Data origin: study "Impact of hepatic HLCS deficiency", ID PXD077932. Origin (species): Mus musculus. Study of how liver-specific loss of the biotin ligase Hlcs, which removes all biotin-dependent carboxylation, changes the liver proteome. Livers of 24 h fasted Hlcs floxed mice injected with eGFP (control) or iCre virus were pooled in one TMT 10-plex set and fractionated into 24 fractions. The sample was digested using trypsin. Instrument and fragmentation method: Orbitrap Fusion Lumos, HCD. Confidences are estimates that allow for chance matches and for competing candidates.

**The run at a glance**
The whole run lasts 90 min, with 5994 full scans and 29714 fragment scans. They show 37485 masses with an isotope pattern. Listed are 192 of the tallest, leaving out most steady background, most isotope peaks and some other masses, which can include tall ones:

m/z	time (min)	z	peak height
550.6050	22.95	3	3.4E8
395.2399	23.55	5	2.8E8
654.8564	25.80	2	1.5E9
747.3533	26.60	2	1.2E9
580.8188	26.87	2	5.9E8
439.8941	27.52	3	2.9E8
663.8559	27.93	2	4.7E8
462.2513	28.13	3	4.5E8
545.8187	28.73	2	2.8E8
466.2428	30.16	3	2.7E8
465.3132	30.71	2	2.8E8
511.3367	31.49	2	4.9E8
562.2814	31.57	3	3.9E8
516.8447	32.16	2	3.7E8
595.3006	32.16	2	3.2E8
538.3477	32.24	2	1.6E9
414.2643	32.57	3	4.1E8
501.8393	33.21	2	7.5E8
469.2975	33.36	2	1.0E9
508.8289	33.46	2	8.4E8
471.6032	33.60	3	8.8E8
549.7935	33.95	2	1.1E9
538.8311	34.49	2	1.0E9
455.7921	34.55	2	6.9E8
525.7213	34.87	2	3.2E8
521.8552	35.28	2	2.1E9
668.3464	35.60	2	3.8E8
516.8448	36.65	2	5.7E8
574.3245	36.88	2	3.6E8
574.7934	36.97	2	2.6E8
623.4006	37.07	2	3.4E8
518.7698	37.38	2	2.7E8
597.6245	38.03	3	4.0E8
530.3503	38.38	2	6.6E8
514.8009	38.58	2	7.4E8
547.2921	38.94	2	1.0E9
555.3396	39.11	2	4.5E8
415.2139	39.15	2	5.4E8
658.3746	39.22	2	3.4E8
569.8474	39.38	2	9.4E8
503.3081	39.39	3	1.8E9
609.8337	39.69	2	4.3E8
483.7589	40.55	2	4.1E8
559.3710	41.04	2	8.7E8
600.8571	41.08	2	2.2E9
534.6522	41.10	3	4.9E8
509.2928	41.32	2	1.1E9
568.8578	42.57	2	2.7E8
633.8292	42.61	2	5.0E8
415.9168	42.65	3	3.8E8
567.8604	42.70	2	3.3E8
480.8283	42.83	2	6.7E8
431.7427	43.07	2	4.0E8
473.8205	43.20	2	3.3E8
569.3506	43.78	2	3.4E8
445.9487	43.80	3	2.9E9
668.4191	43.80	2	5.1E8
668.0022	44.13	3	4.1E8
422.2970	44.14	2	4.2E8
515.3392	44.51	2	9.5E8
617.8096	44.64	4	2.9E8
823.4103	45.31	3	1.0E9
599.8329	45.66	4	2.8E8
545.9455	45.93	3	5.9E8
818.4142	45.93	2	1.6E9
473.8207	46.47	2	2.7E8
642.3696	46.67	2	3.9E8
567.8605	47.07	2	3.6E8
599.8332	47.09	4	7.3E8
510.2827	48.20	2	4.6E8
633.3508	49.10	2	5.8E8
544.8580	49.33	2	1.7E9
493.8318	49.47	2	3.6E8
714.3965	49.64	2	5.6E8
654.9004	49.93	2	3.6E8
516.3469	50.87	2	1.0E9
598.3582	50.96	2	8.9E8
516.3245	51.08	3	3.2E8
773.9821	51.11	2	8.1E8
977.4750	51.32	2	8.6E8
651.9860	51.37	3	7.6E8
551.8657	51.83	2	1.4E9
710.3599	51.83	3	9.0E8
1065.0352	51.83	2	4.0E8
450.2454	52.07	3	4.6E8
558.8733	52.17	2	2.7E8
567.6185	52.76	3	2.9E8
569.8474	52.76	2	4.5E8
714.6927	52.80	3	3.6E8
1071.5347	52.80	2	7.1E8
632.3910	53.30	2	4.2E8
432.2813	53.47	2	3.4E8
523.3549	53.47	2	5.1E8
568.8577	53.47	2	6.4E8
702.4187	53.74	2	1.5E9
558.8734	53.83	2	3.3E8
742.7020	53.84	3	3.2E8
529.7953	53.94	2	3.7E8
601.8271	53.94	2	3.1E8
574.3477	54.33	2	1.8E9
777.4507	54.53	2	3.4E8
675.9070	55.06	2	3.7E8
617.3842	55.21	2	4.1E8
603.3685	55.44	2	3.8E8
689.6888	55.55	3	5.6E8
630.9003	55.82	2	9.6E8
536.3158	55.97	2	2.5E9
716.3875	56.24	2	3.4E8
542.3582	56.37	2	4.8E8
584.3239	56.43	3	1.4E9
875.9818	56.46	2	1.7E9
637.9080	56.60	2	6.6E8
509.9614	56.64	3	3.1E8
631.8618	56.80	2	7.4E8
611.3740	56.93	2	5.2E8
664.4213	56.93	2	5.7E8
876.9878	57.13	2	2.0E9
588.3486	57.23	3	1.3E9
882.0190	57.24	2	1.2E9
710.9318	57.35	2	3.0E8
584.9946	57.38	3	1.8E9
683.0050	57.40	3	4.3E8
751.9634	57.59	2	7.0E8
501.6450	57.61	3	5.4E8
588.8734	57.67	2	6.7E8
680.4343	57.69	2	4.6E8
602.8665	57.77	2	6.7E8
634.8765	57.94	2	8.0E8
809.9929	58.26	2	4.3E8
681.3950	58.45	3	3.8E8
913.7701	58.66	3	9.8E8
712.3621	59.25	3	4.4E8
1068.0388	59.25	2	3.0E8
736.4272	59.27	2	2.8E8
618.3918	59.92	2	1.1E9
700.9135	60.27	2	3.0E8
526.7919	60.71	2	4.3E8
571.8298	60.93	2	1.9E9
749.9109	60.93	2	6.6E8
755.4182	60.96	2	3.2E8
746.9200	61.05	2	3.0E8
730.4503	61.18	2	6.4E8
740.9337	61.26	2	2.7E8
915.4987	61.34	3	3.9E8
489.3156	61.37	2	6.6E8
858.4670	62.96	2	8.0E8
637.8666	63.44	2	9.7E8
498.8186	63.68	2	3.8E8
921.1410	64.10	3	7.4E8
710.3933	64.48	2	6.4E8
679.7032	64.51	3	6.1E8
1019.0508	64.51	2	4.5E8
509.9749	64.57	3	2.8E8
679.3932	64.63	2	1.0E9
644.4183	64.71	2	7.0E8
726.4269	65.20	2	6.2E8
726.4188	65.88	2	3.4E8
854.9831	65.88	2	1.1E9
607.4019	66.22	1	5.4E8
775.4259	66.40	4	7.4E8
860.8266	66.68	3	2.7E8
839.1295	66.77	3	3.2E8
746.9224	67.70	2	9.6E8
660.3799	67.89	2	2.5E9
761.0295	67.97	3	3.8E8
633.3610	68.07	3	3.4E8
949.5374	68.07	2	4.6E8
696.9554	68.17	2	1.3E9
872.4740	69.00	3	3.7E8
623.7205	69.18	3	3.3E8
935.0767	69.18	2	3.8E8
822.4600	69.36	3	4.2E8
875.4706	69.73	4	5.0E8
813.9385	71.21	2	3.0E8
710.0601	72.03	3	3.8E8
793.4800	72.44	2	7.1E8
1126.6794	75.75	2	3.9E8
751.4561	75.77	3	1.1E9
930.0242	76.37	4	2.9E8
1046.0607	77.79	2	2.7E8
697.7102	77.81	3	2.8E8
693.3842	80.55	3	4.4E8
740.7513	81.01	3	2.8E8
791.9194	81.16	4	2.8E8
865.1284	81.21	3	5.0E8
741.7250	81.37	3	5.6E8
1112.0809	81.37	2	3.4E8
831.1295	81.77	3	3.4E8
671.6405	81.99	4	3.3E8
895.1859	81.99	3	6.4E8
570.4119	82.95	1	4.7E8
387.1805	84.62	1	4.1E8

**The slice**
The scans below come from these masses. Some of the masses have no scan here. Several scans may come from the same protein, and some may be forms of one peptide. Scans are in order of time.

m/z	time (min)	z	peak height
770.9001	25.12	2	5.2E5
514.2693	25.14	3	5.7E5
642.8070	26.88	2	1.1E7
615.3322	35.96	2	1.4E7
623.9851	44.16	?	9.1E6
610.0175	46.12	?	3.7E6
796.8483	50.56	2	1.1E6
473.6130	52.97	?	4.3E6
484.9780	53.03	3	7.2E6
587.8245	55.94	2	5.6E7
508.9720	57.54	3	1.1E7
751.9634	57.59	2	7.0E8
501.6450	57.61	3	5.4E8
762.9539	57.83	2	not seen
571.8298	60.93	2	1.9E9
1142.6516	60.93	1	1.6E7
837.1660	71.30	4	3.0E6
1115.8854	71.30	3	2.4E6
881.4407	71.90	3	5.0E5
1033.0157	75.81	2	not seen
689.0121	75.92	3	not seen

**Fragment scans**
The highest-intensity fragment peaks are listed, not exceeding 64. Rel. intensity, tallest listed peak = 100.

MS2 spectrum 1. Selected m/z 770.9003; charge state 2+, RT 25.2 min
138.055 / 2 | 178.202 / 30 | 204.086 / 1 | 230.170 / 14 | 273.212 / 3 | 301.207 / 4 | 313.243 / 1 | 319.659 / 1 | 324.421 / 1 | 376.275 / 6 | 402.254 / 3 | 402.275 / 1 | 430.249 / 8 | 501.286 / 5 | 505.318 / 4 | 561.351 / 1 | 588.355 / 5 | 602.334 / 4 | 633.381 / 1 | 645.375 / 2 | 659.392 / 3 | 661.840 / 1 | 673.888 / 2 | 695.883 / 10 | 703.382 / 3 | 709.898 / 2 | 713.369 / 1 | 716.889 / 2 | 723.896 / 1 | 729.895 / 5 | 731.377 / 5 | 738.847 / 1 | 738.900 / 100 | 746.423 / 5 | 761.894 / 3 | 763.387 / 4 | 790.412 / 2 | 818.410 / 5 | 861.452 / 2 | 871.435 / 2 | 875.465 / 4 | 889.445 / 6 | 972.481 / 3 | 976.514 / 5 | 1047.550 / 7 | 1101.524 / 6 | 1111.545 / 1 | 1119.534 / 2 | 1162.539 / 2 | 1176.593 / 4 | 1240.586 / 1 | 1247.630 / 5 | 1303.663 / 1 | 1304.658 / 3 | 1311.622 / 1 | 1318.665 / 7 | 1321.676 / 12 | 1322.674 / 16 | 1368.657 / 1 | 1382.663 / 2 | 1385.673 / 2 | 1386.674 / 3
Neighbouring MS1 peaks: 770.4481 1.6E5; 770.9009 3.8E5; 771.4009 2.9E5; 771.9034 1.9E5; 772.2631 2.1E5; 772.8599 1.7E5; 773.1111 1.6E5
Peak annotations:
- 230.170: tag ion
- 273.212: a(1)
- 301.207: b(1)
- 376.275: y(1)
- 402.254: a(2)
- 430.249: b(2)
- 501.286: b(3)
- 505.318: y(2)
- 588.355: y(3)-64
- 602.334: b(4)
- 659.392: y(4)-64
- 703.382: a(5)
- 713.369: b(5)-18
- 731.377: b(5)
- 738.900: precursor-64(2+)
- 746.423: y(5)-64
- 761.894: precursor-18(2+)
- 790.412: a(6)
- 818.410: b(6)
- 861.452: a(7)
- 871.435: b(7)-18
- 875.465: y(6)-64
- 889.445: b(7)
- 972.481: b(8)-64
- 976.514: y(7)-64
- 1047.550: y(8)-64
- 1101.524: b(9)-64
- 1111.545: y(8)
- 1176.593: y(9)-64
- 1240.586: y(9)
Peptide: (+229.16)-AEATESAM(+15.99)EK(+229.16)
Assignment confidence: 99%

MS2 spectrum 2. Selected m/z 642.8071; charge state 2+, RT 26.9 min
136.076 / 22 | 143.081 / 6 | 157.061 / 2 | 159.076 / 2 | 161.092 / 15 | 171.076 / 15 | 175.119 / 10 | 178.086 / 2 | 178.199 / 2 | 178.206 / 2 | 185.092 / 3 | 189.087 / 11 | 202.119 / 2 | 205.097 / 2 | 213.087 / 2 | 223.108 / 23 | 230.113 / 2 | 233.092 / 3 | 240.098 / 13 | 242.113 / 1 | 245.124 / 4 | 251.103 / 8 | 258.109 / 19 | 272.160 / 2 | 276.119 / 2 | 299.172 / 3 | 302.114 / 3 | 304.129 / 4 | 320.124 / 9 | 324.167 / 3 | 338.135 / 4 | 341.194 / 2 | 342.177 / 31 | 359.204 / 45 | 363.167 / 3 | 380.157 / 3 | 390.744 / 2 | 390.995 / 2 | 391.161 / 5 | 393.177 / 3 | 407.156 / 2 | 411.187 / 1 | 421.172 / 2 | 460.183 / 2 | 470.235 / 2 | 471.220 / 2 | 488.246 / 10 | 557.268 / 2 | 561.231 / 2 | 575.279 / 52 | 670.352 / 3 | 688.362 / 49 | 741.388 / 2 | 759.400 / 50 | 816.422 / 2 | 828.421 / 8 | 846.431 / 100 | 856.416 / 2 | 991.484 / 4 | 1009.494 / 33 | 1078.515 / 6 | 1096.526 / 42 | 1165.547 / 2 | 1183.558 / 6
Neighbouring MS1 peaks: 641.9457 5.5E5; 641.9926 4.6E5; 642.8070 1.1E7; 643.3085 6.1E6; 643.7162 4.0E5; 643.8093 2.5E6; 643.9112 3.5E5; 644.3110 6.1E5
Peak annotations: none
Peptide: no peptide assigned

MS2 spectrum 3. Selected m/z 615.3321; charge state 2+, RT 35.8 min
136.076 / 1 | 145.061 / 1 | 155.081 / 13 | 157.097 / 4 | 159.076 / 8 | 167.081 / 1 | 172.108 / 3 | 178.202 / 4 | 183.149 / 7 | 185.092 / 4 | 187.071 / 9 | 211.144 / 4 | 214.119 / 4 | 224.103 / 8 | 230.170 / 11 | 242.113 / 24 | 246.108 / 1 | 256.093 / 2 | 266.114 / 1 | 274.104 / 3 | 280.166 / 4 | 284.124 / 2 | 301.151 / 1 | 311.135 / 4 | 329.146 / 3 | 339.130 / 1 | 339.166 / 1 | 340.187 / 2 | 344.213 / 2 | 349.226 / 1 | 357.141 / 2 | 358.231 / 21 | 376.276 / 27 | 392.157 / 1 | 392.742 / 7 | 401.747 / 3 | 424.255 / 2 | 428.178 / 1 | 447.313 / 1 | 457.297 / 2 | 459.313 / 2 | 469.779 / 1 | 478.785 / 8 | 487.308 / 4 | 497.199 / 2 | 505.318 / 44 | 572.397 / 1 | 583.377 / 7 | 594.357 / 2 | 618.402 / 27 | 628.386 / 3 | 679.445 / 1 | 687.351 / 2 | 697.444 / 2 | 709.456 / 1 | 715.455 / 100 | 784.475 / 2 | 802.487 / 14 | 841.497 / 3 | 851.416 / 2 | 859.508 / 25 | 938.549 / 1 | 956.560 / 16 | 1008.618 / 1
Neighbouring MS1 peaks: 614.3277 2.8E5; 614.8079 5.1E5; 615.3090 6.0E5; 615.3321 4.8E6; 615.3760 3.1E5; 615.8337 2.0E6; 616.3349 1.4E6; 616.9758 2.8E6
Peak annotations:
- 145.061: int(GS)
- 155.081: int(PG)
- 157.097: int(SP-28)
- 159.076: a(2)
- 167.081: int(SP-18)
- 183.149: int(PL-28)
- 185.092: int(SP)
- 187.071: b(2)
- 211.144: int(PL)
- 224.103: int(SPG-18)
- 230.170: tag ion
- 242.113: int(SPG)
- 246.108: a(3)
- 256.093: b(3)-18
- 274.104: b(3)
- 329.146: int(SPGS)
- 339.166: int(PGSP)
- 340.187: int(PLE)
- 376.276: y(1)
- 392.742: y(5)-18(2+)
- 401.747: y(5)(2+)
- 428.178: b(5)
- 469.779: y(7)-18(2+)
- 478.785: y(7)(2+)
- 487.308: y(2)-18
- 497.199: b(6)-18
- 505.318: y(2)
- 618.402: y(3)
- 697.444: y(4)-18
- 715.455: y(4)
- 784.475: y(5)-18
- 802.487: y(5)
- 841.497: y(6)-18
- 859.508: y(6)
- 938.549: y(7)-18
- 956.560: y(7)
Peptide: DASPGSPLEK(+229.16)
Assignment confidence: 99%

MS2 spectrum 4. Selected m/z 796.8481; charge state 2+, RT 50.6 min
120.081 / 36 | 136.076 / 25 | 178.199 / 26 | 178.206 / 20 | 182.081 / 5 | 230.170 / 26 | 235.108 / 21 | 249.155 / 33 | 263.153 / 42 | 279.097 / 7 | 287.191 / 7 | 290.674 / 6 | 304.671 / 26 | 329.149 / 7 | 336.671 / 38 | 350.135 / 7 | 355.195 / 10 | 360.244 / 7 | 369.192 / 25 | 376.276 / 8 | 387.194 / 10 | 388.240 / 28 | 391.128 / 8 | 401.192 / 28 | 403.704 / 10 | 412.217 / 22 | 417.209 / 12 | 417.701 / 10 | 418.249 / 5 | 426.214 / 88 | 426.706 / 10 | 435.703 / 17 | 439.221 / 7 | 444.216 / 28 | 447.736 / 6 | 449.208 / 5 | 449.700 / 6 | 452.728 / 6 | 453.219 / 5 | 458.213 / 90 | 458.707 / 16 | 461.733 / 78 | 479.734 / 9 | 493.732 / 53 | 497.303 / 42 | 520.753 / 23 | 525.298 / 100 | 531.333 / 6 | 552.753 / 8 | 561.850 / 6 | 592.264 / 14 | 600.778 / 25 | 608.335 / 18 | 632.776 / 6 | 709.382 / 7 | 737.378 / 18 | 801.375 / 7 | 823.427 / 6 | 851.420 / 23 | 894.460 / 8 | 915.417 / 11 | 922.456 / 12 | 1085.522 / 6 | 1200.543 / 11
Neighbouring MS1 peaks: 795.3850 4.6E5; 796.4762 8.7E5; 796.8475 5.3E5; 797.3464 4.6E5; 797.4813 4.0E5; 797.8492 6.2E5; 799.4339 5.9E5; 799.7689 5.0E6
Peak annotations:
- 120.081: imm. F
- 136.076: imm. Y
- 182.081: y(1)
- 230.170: tag ion
- 287.191: b(1)
- 329.149: y(2)
- 350.135: int(AYD)
- 360.244: a(2)
- 388.240: b(2)
- 391.128: int(M(+15.99)EN)
- 401.192: b(5)(2+)
- 449.208: b(6)-18(2+)
- 449.700: b(6)-17(2+)
- 458.213: b(6)(2+)
- 493.732: b(7)(2+)
- 497.303: a(3)
- 525.298: b(3)
- 608.335: b(4)-64
- 632.776: b(9)(2+)
- 737.378: b(5)-64
- 801.375: b(5)
- 851.420: b(6)-64
- 915.417: b(6)
- 922.456: b(7)-64
- 1085.522: b(8)-64
- 1200.543: b(9)-64
Peptide: (+229.16)-GTHM(+15.99)ENAYDFY
Assignment confidence: 99%

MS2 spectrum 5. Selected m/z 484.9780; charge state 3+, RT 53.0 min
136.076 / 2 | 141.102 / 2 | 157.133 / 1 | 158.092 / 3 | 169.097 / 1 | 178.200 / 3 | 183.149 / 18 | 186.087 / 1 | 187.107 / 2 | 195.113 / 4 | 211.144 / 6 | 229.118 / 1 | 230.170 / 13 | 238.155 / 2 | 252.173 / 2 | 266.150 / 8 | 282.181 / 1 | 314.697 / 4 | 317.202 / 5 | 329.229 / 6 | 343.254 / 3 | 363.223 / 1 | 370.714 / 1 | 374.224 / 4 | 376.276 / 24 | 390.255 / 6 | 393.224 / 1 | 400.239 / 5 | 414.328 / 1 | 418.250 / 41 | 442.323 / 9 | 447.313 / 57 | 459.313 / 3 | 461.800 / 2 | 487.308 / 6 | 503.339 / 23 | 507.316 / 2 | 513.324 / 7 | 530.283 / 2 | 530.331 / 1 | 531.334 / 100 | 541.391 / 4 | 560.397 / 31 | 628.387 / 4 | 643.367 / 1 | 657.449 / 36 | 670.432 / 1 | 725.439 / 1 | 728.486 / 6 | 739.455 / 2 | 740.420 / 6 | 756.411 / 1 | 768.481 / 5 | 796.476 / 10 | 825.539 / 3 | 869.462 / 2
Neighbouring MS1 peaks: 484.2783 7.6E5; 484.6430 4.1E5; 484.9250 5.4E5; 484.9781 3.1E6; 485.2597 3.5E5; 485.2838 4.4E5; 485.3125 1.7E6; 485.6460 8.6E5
Peak annotations:
- 141.102: int(PA-28)
- 169.097: int(PA)
- 183.149: int(IP-28)
- 195.113: int(PP)
- 211.144: int(IP)
- 230.170: tag ion
- 266.150: int(PPA)
- 282.181: int(APL)
- 317.202: b(1)
- 329.229: y(4)(2+)
- 376.276: y(1)
- 390.255: a(2)
- 400.239: b(2)-18
- 418.250: b(2)
- 447.313: y(2)
- 461.800: y(7)(2+)
- 503.339: a(3)
- 513.324: b(3)-18
- 531.334: b(3)
- 560.397: y(3)
- 628.387: b(4)
- 657.449: y(4)
- 725.439: b(5)
- 728.486: y(5)
- 768.481: a(6)
- 796.476: b(6)
- 825.539: y(6)
Peptide: (+229.16)-STIPPAPLAK(+229.16)
Assignment confidence: 99%

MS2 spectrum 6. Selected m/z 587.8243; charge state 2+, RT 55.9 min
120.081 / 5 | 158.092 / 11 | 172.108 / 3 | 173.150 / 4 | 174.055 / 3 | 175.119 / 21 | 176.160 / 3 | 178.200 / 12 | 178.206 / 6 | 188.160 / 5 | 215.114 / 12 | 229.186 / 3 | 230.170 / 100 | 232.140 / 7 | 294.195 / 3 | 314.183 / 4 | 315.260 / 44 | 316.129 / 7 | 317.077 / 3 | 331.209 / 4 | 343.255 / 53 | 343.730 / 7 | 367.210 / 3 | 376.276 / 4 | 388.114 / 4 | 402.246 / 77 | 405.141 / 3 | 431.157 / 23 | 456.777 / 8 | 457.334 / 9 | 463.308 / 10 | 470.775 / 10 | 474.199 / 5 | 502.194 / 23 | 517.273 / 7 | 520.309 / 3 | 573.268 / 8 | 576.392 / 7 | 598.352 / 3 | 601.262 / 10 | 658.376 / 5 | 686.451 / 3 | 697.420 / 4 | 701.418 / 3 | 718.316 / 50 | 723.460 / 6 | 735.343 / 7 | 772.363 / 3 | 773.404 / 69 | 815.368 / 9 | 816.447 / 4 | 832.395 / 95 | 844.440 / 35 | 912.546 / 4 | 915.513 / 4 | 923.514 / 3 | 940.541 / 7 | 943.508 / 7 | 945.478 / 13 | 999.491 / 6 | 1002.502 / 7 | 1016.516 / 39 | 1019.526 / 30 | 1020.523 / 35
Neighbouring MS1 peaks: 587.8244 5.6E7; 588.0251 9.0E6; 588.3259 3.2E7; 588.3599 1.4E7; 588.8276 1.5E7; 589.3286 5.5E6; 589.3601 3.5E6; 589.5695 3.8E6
Peak annotations:
- 158.092: y(1)-17
- 175.119: y(1)
- 215.114: y(2)-17
- 230.170: tag ion
- 232.140: y(2)
- 314.183: y(3)-17
- 315.260: a(1)
- 316.129: int(PW(+31.99))
- 331.209: y(3)
- 343.255: b(1)
- 402.246: y(4)
- 405.141: int(W(+31.99)DA)
- 431.157: int(PW(+31.99)D)
- 502.194: int(PW(+31.99)DA)
- 517.273: y(5)
- 601.262: int(PW(+31.99)DAV)
- 658.376: b(3)
- 718.316: y(6)-17
- 735.343: y(6)
- 773.404: b(4)
- 815.368: y(7)-17
- 816.447: a(5)
- 832.395: y(7)
- 844.440: b(5)
- 915.513: a(6)
- 943.508: b(6)
Peptide: (+229.16)-LPW(+31.99)DAVGR
Assignment confidence: 90%

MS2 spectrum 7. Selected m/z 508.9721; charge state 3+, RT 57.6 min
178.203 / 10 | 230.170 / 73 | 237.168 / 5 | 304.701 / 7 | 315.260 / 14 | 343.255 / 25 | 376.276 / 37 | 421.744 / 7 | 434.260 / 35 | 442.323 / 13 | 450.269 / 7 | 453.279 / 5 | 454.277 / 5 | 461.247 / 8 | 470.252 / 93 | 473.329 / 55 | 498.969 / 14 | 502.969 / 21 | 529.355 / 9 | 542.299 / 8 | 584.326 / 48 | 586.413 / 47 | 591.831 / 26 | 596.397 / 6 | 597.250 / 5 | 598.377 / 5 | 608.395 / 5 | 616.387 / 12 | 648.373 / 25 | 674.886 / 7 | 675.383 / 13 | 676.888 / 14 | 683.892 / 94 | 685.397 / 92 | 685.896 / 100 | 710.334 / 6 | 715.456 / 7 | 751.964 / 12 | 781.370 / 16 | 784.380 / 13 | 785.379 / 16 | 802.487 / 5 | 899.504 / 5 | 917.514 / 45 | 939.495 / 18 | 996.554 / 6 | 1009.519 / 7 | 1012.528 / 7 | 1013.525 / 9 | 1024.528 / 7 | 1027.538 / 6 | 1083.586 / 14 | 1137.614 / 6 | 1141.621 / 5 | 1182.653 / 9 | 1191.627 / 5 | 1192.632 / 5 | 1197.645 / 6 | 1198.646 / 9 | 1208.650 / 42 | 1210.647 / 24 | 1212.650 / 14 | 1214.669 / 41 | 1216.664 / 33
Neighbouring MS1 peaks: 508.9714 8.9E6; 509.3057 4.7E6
Peak annotations:
- 230.170: tag ion
- 237.168: y(2)(2+)
- 315.260: a(1)
- 343.255: b(1)
- 376.276: y(1)
- 442.323: b(2)
- 473.329: y(2)
- 502.969: precursor-18(3+)
- 529.355: b(3)
- 542.299: y(8)(2+)
- 586.413: y(3)
- 591.831: y(9)(2+)
- 598.377: b(4)-18
- 616.387: b(4)
- 715.456: b(5)
- 802.487: b(6)
- 939.495: b(7)
- 996.554: y(7)
- 1083.586: y(8)
- 1182.653: y(9)
Peptide: (+229.16)-LVSSVSDLPK(+229.16) and a sodium ion in place of a proton (+21.982 Da), position not fixed by the fragments
Assignment confidence: 90%

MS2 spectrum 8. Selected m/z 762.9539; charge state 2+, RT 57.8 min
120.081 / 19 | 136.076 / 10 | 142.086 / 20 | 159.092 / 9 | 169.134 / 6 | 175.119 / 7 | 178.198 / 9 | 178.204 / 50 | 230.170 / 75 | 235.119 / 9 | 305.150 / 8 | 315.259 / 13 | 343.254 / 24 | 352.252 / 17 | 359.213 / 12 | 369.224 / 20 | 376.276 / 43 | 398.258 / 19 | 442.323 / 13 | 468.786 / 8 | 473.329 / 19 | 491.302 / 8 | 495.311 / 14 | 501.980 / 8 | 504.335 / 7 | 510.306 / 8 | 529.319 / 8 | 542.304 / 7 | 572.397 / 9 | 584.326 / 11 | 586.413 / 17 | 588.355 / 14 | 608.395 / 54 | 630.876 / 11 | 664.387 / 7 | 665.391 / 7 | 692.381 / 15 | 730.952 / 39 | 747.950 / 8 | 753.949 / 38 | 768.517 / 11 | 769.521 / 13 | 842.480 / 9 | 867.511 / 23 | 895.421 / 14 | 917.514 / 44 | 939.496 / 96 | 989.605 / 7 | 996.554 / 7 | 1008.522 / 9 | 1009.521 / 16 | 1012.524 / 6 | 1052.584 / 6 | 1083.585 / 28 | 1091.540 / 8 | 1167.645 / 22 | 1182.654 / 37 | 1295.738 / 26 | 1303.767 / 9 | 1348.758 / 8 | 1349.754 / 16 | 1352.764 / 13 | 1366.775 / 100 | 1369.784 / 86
Same neutral mass as scan 7, in a different charge state and at about the same time. The peaks in common include that scan's b(2), b(7), y(1), y(2), y(3), y(7), y(8) and y(9).
Peak annotations:
- 230.170: tag ion
- 315.259: a(1)
- 343.254: b(1)
- 376.276: y(1)
- 442.323: b(2)
- 473.329: y(2)
- 586.413: y(3)
- 753.949: precursor-18(2+)
- 939.496: b(7)
- 996.554: y(7)
- 1052.584: b(8)
- 1083.585: y(8)
- 1182.654: y(9)
Peptide: (+229.16)-LVSSVSDLPK(+229.16), carrying a sodium ion in place of a proton (+21.982 Da) at an undetermined site
Assignment confidence: 90%

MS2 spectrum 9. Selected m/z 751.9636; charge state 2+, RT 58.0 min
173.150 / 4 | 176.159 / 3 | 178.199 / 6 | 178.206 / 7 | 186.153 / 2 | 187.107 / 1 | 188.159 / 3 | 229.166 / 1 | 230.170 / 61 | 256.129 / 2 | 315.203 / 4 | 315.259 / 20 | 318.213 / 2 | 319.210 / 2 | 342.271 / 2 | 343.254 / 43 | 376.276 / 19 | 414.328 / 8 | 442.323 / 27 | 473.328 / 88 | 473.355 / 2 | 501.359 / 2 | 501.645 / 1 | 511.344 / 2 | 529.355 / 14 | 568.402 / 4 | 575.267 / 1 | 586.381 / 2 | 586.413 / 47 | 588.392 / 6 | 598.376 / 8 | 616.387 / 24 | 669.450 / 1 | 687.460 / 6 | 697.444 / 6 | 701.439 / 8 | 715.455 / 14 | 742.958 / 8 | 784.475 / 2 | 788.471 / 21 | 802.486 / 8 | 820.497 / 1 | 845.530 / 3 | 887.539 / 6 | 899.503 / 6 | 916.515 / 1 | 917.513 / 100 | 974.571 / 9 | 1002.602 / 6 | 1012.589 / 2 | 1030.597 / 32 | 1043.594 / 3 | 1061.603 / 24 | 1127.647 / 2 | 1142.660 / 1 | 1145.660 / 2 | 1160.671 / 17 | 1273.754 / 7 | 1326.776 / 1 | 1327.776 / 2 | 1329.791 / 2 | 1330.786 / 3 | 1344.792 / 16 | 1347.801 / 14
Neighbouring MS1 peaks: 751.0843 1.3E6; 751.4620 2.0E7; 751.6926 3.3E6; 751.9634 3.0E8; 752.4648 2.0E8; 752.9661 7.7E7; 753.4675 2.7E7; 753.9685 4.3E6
Relative to scan 8, the neutral mass is about 21.98 Da lighter. Recurring here: that scan's b(1), b(2), y(1), y(2) and y(3). Moved by the same mass: scan 8's b(7) to 917.513, b(8) to 1030.597, y(7) to 974.571, y(8) to 1061.603, y(9) to 1160.671.
Peak annotations:
- 187.107: int(VS)
- 230.170: tag ion
- 315.259: a(1)
- 343.254: b(1)
- 376.276: y(1)
- 414.328: a(2)
- 442.323: b(2)
- 473.328: y(2)
- 501.359: a(3)
- 511.344: b(3)-18
- 529.355: b(3)
- 568.402: y(3)-18
- 586.413: y(3)
- 588.392: a(4)
- 598.376: b(4)-18
- 616.387: b(4)
- 687.460: a(5)
- 697.444: b(5)-18
- 701.439: y(4)
- 715.455: b(5)
- 742.958: precursor-18(2+)
- 784.475: b(6)-18
- 788.471: y(5)
- 802.486: b(6)
- 887.539: y(6)
- 899.503: b(7)-18
- 917.513: b(7)
- 974.571: y(7)
- 1002.602: a(8)
- 1012.589: b(8)-18
- 1030.597: b(8)
- 1043.594: y(8)-18
- 1061.603: y(8)
- 1127.647: b(9)
- 1142.660: y(9)-18
- 1160.671: y(9)
Peptide: (+229.16)-LVSSVSDLPK(+229.16)
Assignment confidence: 99%

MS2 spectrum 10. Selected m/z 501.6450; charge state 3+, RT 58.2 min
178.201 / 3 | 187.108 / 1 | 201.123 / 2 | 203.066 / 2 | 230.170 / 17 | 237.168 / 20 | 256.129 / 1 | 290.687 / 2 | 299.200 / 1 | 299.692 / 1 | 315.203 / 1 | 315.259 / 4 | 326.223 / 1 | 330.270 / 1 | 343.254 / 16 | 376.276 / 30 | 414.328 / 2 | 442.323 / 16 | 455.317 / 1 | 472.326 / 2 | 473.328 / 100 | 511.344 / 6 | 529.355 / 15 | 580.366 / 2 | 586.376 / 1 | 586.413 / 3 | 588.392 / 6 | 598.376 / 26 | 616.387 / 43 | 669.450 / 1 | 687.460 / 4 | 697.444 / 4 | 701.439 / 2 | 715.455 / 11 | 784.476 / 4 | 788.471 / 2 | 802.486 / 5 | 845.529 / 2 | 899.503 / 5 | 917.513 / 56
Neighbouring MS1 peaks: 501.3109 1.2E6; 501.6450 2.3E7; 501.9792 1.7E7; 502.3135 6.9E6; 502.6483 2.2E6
Same neutral mass as scan 9, at another charge and at about the same time. Recurring here: scan 9's b(5), b(6), b(7), y(1), y(2), y(3), y(4) and y(5).
Peak annotations:
- 187.108: int(VS)
- 203.066: int(SD)
- 230.170: tag ion
- 237.168: y(2)(2+)
- 315.259: a(1)
- 343.254: b(1)
- 376.276: y(1)
- 414.328: a(2)
- 442.323: b(2)
- 455.317: y(2)-18
- 473.328: y(2)
- 511.344: b(3)-18
- 529.355: b(3)
- 586.413: y(3)
- 588.392: a(4)
- 598.376: b(4)-18
- 616.387: b(4)
- 687.460: a(5)
- 697.444: b(5)-18
- 701.439: y(4)
- 715.455: b(5)
- 784.476: b(6)-18
- 788.471: y(5)
- 802.486: b(6)
- 899.503: b(7)-18
- 917.513: b(7)
Peptide: (+229.16)-LVSSVSDLPK(+229.16)
Assignment confidence: 99%

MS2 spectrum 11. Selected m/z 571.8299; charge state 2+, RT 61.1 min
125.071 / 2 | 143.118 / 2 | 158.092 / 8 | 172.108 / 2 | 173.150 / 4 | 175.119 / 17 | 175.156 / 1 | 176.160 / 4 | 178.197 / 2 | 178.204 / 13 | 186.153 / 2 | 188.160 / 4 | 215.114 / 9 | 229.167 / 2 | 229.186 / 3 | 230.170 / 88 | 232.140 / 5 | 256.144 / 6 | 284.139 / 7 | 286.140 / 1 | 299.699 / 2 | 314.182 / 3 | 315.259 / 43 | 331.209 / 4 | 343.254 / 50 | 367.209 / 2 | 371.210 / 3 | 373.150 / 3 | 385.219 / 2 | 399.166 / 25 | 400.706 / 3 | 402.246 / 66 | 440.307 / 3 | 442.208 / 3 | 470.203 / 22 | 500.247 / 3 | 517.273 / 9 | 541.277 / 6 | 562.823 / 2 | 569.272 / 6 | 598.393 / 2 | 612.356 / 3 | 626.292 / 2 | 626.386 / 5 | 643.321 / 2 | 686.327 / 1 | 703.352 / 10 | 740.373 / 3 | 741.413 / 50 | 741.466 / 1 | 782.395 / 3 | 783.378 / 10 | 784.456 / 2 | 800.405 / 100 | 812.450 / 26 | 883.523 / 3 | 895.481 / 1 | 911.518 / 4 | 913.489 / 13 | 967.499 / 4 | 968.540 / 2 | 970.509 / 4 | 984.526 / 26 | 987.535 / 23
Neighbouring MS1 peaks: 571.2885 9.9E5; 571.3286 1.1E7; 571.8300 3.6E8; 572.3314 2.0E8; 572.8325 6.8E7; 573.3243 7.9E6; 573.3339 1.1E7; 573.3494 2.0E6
Against scan 6, this peptide measures about 31.99 Da lighter. Shared peaks include that scan's b(1), y(1), y(2), y(3), y(4) and y(5). Shifted by that mass: that scan's b(3) to 626.386, b(4) to 741.413, b(5) to 812.450, b(6) to 911.518, y(6) to 703.352.
Peak annotations:
- 158.092: y(1)-17
- 175.119: y(1)
- 215.114: y(2)-17
- 230.170: tag ion
- 232.140: y(2)
- 256.144: int(PW-28)
- 284.139: int(PW)
- 286.140: int(DAV)
- 314.182: y(3)-17
- 315.259: a(1)
- 331.209: y(3)
- 343.254: b(1)
- 373.150: int(WDA)
- 385.219: y(4)-17
- 399.166: int(PWD)
- 400.706: y(7)(2+)
- 402.246: y(4)
- 440.307: b(2)
- 470.203: int(PWDA)
- 500.247: y(5)-17
- 517.273: y(5)
- 562.823: precursor-18(2+)
- 569.272: int(PWDAV)
- 598.393: a(3)
- 626.292: int(PWDAVG)
- 626.386: b(3)
- 686.327: y(6)-17
- 703.352: y(6)
- 741.413: b(4)
- 782.395: y(7)-18
- 783.378: y(7)-17
- 784.456: a(5)
- 800.405: y(7)
- 812.450: b(5)
- 883.523: a(6)
- 911.518: b(6)
- 968.540: b(7)
Peptide: (+229.16)-LPWDAVGR
Assignment confidence: 99%

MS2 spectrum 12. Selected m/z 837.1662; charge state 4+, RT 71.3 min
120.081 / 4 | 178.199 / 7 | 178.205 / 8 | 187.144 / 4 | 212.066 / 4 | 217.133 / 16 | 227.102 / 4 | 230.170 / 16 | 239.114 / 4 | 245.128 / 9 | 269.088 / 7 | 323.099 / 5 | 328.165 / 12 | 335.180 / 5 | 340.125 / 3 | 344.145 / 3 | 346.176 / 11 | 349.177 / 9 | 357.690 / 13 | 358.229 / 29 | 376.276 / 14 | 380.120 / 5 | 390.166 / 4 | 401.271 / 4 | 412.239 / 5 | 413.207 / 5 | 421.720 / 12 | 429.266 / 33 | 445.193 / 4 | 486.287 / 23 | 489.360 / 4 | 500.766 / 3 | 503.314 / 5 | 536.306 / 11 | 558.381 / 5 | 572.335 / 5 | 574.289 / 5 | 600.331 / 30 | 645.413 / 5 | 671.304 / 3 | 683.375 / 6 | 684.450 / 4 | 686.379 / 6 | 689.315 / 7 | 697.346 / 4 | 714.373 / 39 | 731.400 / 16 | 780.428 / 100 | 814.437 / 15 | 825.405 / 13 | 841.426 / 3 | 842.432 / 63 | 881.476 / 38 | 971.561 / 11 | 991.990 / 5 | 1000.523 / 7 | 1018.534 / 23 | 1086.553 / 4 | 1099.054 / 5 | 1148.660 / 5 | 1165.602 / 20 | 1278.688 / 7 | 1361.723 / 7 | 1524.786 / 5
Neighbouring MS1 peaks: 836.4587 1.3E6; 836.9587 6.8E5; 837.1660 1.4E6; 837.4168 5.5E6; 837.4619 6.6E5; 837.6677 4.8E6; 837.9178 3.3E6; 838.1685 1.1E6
Peak annotations:
- 120.081: imm. F
- 217.133: int(PF-28)
- 230.170: tag ion
- 239.114: int(HT)
- 245.128: int(PF)
- 328.165: int(PFT-18)
- 344.145: int(LDD)
- 346.176: int(PFT)
- 358.229: b(1)
- 376.276: y(1)
- 401.271: a(2)
- 412.239: b(2)-17
- 429.266: b(2)
- 445.193: int(TLDD)
- 486.287: b(3)
- 500.766: y(6)-18(2+)
- 536.306: y(2)
- 572.335: a(4)
- 574.289: int(PFTLD)
- 600.331: b(4)
- 683.375: y(3)
- 686.379: a(5)
- 689.315: int(PFTLDD)
- 697.346: b(5)-17
- 714.373: b(5)
- 780.428: y(4)
- 814.437: a(6)
- 825.405: b(6)-17
- 842.432: b(6)
- 881.476: y(5)
- 1000.523: y(6)-18
- 1018.534: y(6)
- 1086.553: b(8)
- 1165.602: y(7)
- 1278.688: y(8)
- 1361.723: y(9)-64
- 1524.786: y(10)-64
Peptide: (+229.16)-QAGNNQPFTLDDVQYM(+15.99)IFHTPFC(+57.02)K(+229.16)
Assignment confidence: 99%

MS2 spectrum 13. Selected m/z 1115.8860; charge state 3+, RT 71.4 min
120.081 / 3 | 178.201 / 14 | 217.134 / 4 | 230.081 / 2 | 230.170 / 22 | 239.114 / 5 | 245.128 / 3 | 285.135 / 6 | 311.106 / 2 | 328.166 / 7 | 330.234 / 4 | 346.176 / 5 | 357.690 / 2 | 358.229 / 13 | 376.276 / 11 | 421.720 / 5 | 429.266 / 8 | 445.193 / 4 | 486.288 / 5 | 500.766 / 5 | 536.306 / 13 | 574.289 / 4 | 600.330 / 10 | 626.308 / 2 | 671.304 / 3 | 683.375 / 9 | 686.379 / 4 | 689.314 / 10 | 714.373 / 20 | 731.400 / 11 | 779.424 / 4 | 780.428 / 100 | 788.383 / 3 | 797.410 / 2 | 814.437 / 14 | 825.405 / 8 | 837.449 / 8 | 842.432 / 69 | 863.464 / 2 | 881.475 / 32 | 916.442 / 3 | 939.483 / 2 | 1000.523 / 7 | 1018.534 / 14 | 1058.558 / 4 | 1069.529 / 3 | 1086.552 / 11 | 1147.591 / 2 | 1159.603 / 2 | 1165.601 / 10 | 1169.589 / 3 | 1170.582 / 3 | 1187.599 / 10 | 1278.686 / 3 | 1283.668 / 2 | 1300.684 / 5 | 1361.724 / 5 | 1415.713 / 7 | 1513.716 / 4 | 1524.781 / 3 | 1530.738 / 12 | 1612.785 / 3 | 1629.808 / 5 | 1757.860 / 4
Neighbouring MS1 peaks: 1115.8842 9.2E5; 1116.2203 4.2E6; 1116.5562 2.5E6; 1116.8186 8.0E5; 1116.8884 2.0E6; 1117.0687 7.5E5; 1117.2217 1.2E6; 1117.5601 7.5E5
Same neutral mass as scan 12, at another charge and at about the same time. Shared peaks include that scan's y(1), y(2), y(3), y(4), y(5), y(6), y(7) and y(8).
Peak annotations:
- 120.081: imm. F
- 217.134: int(PF-28)
- 230.170: tag ion
- 239.114: int(HT)
- 245.128: int(PF)
- 285.135: int(FH)
- 311.106: int(YM(+15.99))
- 328.166: int(PFT-18)
- 330.234: a(1)
- 346.176: int(PFT)
- 358.229: b(1)
- 376.276: y(1)
- 429.266: b(2)
- 445.193: int(TLDD)
- 486.288: b(3)
- 500.766: y(6)-18(2+)
- 536.306: y(2)
- 574.289: int(PFTLD)
- 600.330: b(4)
- 683.375: y(3)
- 686.379: a(5)
- 689.314: int(PFTLDD)
- 714.373: b(5)
- 780.428: y(4)
- 814.437: a(6)
- 825.405: b(6)-17
- 842.432: b(6)
- 863.464: y(5)-18
- 881.475: y(5)
- 939.483: b(7)
- 1000.523: y(6)-18
- 1018.534: y(6)
- 1058.558: a(8)
- 1069.529: b(8)-17
- 1086.552: b(8)
- 1147.591: y(7)-18
- 1159.603: a(9)
- 1165.601: y(7)
- 1169.589: b(9)-18
- 1170.582: b(9)-17
- 1187.599: b(9)
- 1278.686: y(8)
- 1283.668: b(10)-17
- 1300.684: b(10)
- 1361.724: y(9)-64
- 1415.713: b(11)
- 1513.716: b(12)-17
- 1524.781: y(10)-64
- 1530.738: b(12)
- 1612.785: b(13)-17
- 1629.808: b(13)
- 1757.860: b(14)
Peptide: (+229.16)-QAGNNQPFTLDDVQYM(+15.99)IFHTPFC(+57.02)K(+229.16)
Assignment confidence: 99%

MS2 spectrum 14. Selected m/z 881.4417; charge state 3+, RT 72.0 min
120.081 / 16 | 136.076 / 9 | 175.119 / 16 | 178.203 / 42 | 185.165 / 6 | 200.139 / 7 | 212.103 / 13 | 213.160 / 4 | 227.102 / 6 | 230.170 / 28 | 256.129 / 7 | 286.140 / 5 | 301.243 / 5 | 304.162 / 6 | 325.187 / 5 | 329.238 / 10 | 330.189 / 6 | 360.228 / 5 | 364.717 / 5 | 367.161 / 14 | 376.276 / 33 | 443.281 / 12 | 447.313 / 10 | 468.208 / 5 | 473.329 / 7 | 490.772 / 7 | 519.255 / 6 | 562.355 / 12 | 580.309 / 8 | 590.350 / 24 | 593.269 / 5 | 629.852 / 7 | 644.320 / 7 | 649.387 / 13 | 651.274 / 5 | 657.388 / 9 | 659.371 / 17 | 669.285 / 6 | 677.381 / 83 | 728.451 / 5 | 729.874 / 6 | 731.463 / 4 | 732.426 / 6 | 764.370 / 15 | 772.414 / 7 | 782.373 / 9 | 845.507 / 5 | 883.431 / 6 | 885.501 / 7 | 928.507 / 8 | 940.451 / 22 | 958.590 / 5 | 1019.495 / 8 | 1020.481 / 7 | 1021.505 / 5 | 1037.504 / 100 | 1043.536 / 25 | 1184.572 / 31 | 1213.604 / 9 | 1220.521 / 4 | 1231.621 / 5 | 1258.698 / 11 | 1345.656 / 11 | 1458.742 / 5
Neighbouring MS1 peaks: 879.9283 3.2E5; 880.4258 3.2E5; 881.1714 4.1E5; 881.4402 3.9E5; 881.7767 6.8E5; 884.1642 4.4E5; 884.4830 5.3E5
Peak annotations:
- 120.081: imm. F
- 136.076: imm. Y
- 175.119: y(1)
- 230.170: tag ion
- 256.129: int(PGT)
- 301.243: a(1)
- 304.162: y(2)
- 329.238: b(1)
- 367.161: int(PPGD)
- 443.281: b(2)
- 468.208: int(PPGDT)
- 519.255: y(8)(2+)
- 562.355: a(3)
- 580.309: y(4)
- 590.350: b(3)
- 649.387: a(4)
- 659.371: b(4)-18
- 677.381: b(4)
- 764.370: y(5)-18
- 883.431: y(6)
- 928.507: b(7)
- 940.451: y(7)
- 1019.495: y(8)-18
- 1020.481: y(8)-17
- 1037.504: y(8)
- 1043.536: b(8)
- 1184.572: y(9)
- 1213.604: b(10)-18
- 1231.621: b(10)
- 1345.656: b(11)
- 1458.742: b(12)
Peptide: (+229.16)-VNFSPPGDTSNLFPGTW(+15.99)YLER
Assignment confidence: 75%

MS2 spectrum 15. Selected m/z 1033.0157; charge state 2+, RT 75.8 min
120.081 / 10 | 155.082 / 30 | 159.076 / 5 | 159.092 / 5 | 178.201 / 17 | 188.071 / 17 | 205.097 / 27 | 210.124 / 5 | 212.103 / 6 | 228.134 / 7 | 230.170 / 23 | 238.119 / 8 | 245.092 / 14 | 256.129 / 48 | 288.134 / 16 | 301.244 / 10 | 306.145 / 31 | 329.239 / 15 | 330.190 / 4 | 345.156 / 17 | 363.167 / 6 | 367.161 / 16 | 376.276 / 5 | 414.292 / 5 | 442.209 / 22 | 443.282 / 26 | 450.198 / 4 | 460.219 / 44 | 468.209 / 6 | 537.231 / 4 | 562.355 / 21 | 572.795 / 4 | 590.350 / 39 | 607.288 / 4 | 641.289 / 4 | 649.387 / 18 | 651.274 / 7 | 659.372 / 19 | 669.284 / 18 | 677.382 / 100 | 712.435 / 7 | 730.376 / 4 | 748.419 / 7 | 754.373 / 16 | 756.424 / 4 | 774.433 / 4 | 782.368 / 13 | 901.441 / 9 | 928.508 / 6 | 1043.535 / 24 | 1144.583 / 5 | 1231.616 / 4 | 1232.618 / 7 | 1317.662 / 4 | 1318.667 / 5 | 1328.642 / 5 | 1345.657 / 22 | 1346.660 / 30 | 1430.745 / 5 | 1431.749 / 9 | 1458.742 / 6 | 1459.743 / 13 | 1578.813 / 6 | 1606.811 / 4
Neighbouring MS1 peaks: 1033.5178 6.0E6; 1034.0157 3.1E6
Peak annotations:
- 120.081: imm. F
- 155.082: int(PG)
- 159.076: int(GT)
- 159.092: imm. W
- 205.097: y(1)
- 228.134: int(NL)
- 230.170: tag ion
- 238.119: int(PGT-18)
- 256.129: int(PGT)
- 288.134: y(2)-18
- 301.244: a(1)
- 306.145: y(2)
- 329.239: b(1)
- 345.156: y(3)-18
- 363.167: y(3)
- 367.161: int(PPGD)
- 442.209: y(4)-18
- 443.282: b(2)
- 460.219: y(4)
- 468.209: int(PPGDT)
- 562.355: a(3)
- 590.350: b(3)
- 607.288: y(5)
- 649.387: a(4)
- 659.372: b(4)-18
- 677.382: b(4)
- 756.424: b(5)-18
- 774.433: b(5)
- 928.508: b(7)
- 1043.535: b(8)
- 1144.583: b(9)
- 1231.616: b(10)
- 1317.662: a(11)
- 1318.667: a(11) 13C
- 1328.642: b(11)-17
- 1345.657: b(11)
- 1346.660: b(11) 13C
- 1430.745: a(12)
- 1458.742: b(12)
Peptide: (+229.16)-VNFSPPGDTSNLFPGTW
Assignment confidence: 99%

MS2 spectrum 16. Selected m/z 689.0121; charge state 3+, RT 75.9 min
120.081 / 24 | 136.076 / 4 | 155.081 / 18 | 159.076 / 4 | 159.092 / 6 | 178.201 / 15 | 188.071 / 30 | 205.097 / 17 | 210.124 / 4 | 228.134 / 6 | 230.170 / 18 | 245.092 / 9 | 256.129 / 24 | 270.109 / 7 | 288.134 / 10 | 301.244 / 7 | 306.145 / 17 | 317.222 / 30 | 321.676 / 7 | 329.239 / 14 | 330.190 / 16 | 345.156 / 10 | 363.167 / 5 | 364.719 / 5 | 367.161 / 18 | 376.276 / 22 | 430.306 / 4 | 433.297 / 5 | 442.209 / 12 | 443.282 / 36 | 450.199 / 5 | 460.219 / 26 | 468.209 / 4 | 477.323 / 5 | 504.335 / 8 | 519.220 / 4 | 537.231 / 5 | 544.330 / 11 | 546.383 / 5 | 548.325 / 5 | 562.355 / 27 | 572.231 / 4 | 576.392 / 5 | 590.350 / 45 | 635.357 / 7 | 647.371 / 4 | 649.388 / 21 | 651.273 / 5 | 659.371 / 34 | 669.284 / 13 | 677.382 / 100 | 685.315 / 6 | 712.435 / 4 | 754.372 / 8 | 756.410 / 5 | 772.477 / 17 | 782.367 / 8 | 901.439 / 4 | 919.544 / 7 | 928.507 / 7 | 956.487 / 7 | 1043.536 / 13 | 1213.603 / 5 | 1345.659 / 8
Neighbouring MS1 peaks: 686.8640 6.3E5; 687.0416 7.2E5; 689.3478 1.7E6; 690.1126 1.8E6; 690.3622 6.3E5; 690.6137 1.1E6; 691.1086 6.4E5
The same neutral mass as scan 15, in a different charge state and at about the same time. Recurring here: that scan's b(4), b(7), b(8), b(11), y(1), y(2), y(3) and y(4).
Peak annotations:
- 120.081: imm. F
- 155.081: int(PG)
- 159.076: int(GT)
- 159.092: imm. W
- 205.097: y(1)
- 228.134: int(NL)
- 230.170: tag ion
- 256.129: int(PGT)
- 270.109: int(PGD)
- 288.134: y(2)-18
- 301.244: a(1)
- 306.145: y(2)
- 329.239: b(1)
- 345.156: y(3)-18
- 363.167: y(3)
- 367.161: int(PPGD)
- 442.209: y(4)-18
- 443.282: b(2)
- 460.219: y(4)
- 468.209: int(PPGDT)
- 562.355: a(3)
- 572.231: int(PGDTSN)
- 590.350: b(3)
- 649.388: a(4)
- 659.371: b(4)-18
- 677.382: b(4)
- 928.507: b(7)
- 1043.536: b(8)
- 1213.603: b(10)-18
- 1345.659: b(11)
Peptide: (+229.16)-VNFSPPGDTSNLFPGTW
Assignment confidence: 99%

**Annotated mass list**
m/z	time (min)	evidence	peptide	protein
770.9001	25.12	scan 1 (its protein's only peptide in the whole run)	(+229.16)-AEATESAM(+15.99)EK(+229.16)	Hnrnpa2b1 (rests on one peptide)
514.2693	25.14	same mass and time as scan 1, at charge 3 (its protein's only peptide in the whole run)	(+229.16)-AEATESAM(+15.99)EK(+229.16)	Hnrnpa2b1 (rests on one peptide)
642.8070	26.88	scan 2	not assigned	-
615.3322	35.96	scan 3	DASPGSPLEK(+229.16)	Hmgcs2
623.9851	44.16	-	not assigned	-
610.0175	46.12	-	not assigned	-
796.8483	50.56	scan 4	(+229.16)-GTHM(+15.99)ENAYDFY	Hmgcs2
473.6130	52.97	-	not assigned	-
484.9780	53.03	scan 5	(+229.16)-STIPPAPLAK(+229.16)	Hmgcs2
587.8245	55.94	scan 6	(+229.16)-LPW(+31.99)DAVGR	Hmgcs2
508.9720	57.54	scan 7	(+229.16)-LVSSVSDLPK(+229.16) and a sodium ion in place of a proton (+21.982 Da), position not fixed by the fragments	Hmgcs2
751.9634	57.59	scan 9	(+229.16)-LVSSVSDLPK(+229.16)	Hmgcs2
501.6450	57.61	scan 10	(+229.16)-LVSSVSDLPK(+229.16)	Hmgcs2
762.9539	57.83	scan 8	(+229.16)-LVSSVSDLPK(+229.16) with a sodium ion in place of a proton (+21.982 Da); the site is not settled	Hmgcs2
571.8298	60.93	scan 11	(+229.16)-LPWDAVGR	Hmgcs2
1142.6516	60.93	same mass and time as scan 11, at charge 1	(+229.16)-LPWDAVGR	Hmgcs2
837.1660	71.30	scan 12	(+229.16)-QAGNNQPFTLDDVQYM(+15.99)IFHTPFC(+57.02)K(+229.16)	Hmgcs2
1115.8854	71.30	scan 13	(+229.16)-QAGNNQPFTLDDVQYM(+15.99)IFHTPFC(+57.02)K(+229.16)	Hmgcs2
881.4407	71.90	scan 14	(+229.16)-VNFSPPGDTSNLFPGTW(+15.99)YLER (uncertain)	Hmgcs2, if the peptide is right
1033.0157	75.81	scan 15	(+229.16)-VNFSPPGDTSNLFPGTW	Hmgcs2
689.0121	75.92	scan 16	(+229.16)-VNFSPPGDTSNLFPGTW	Hmgcs2

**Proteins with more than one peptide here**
- Scans 3, 4, 5, 6, 7, 8, 9, 10, 11, 12, 13, 15 and 16: 7 peptides of Hydroxymethylglutaryl-CoA synthase, mitochondrial (Hmgcs2, P54869). These scans cover residues 37-46, 119-126, 232-242, 283-306, 428-447 and 474-490 of its 508 residues. Scan 14 may belong here too.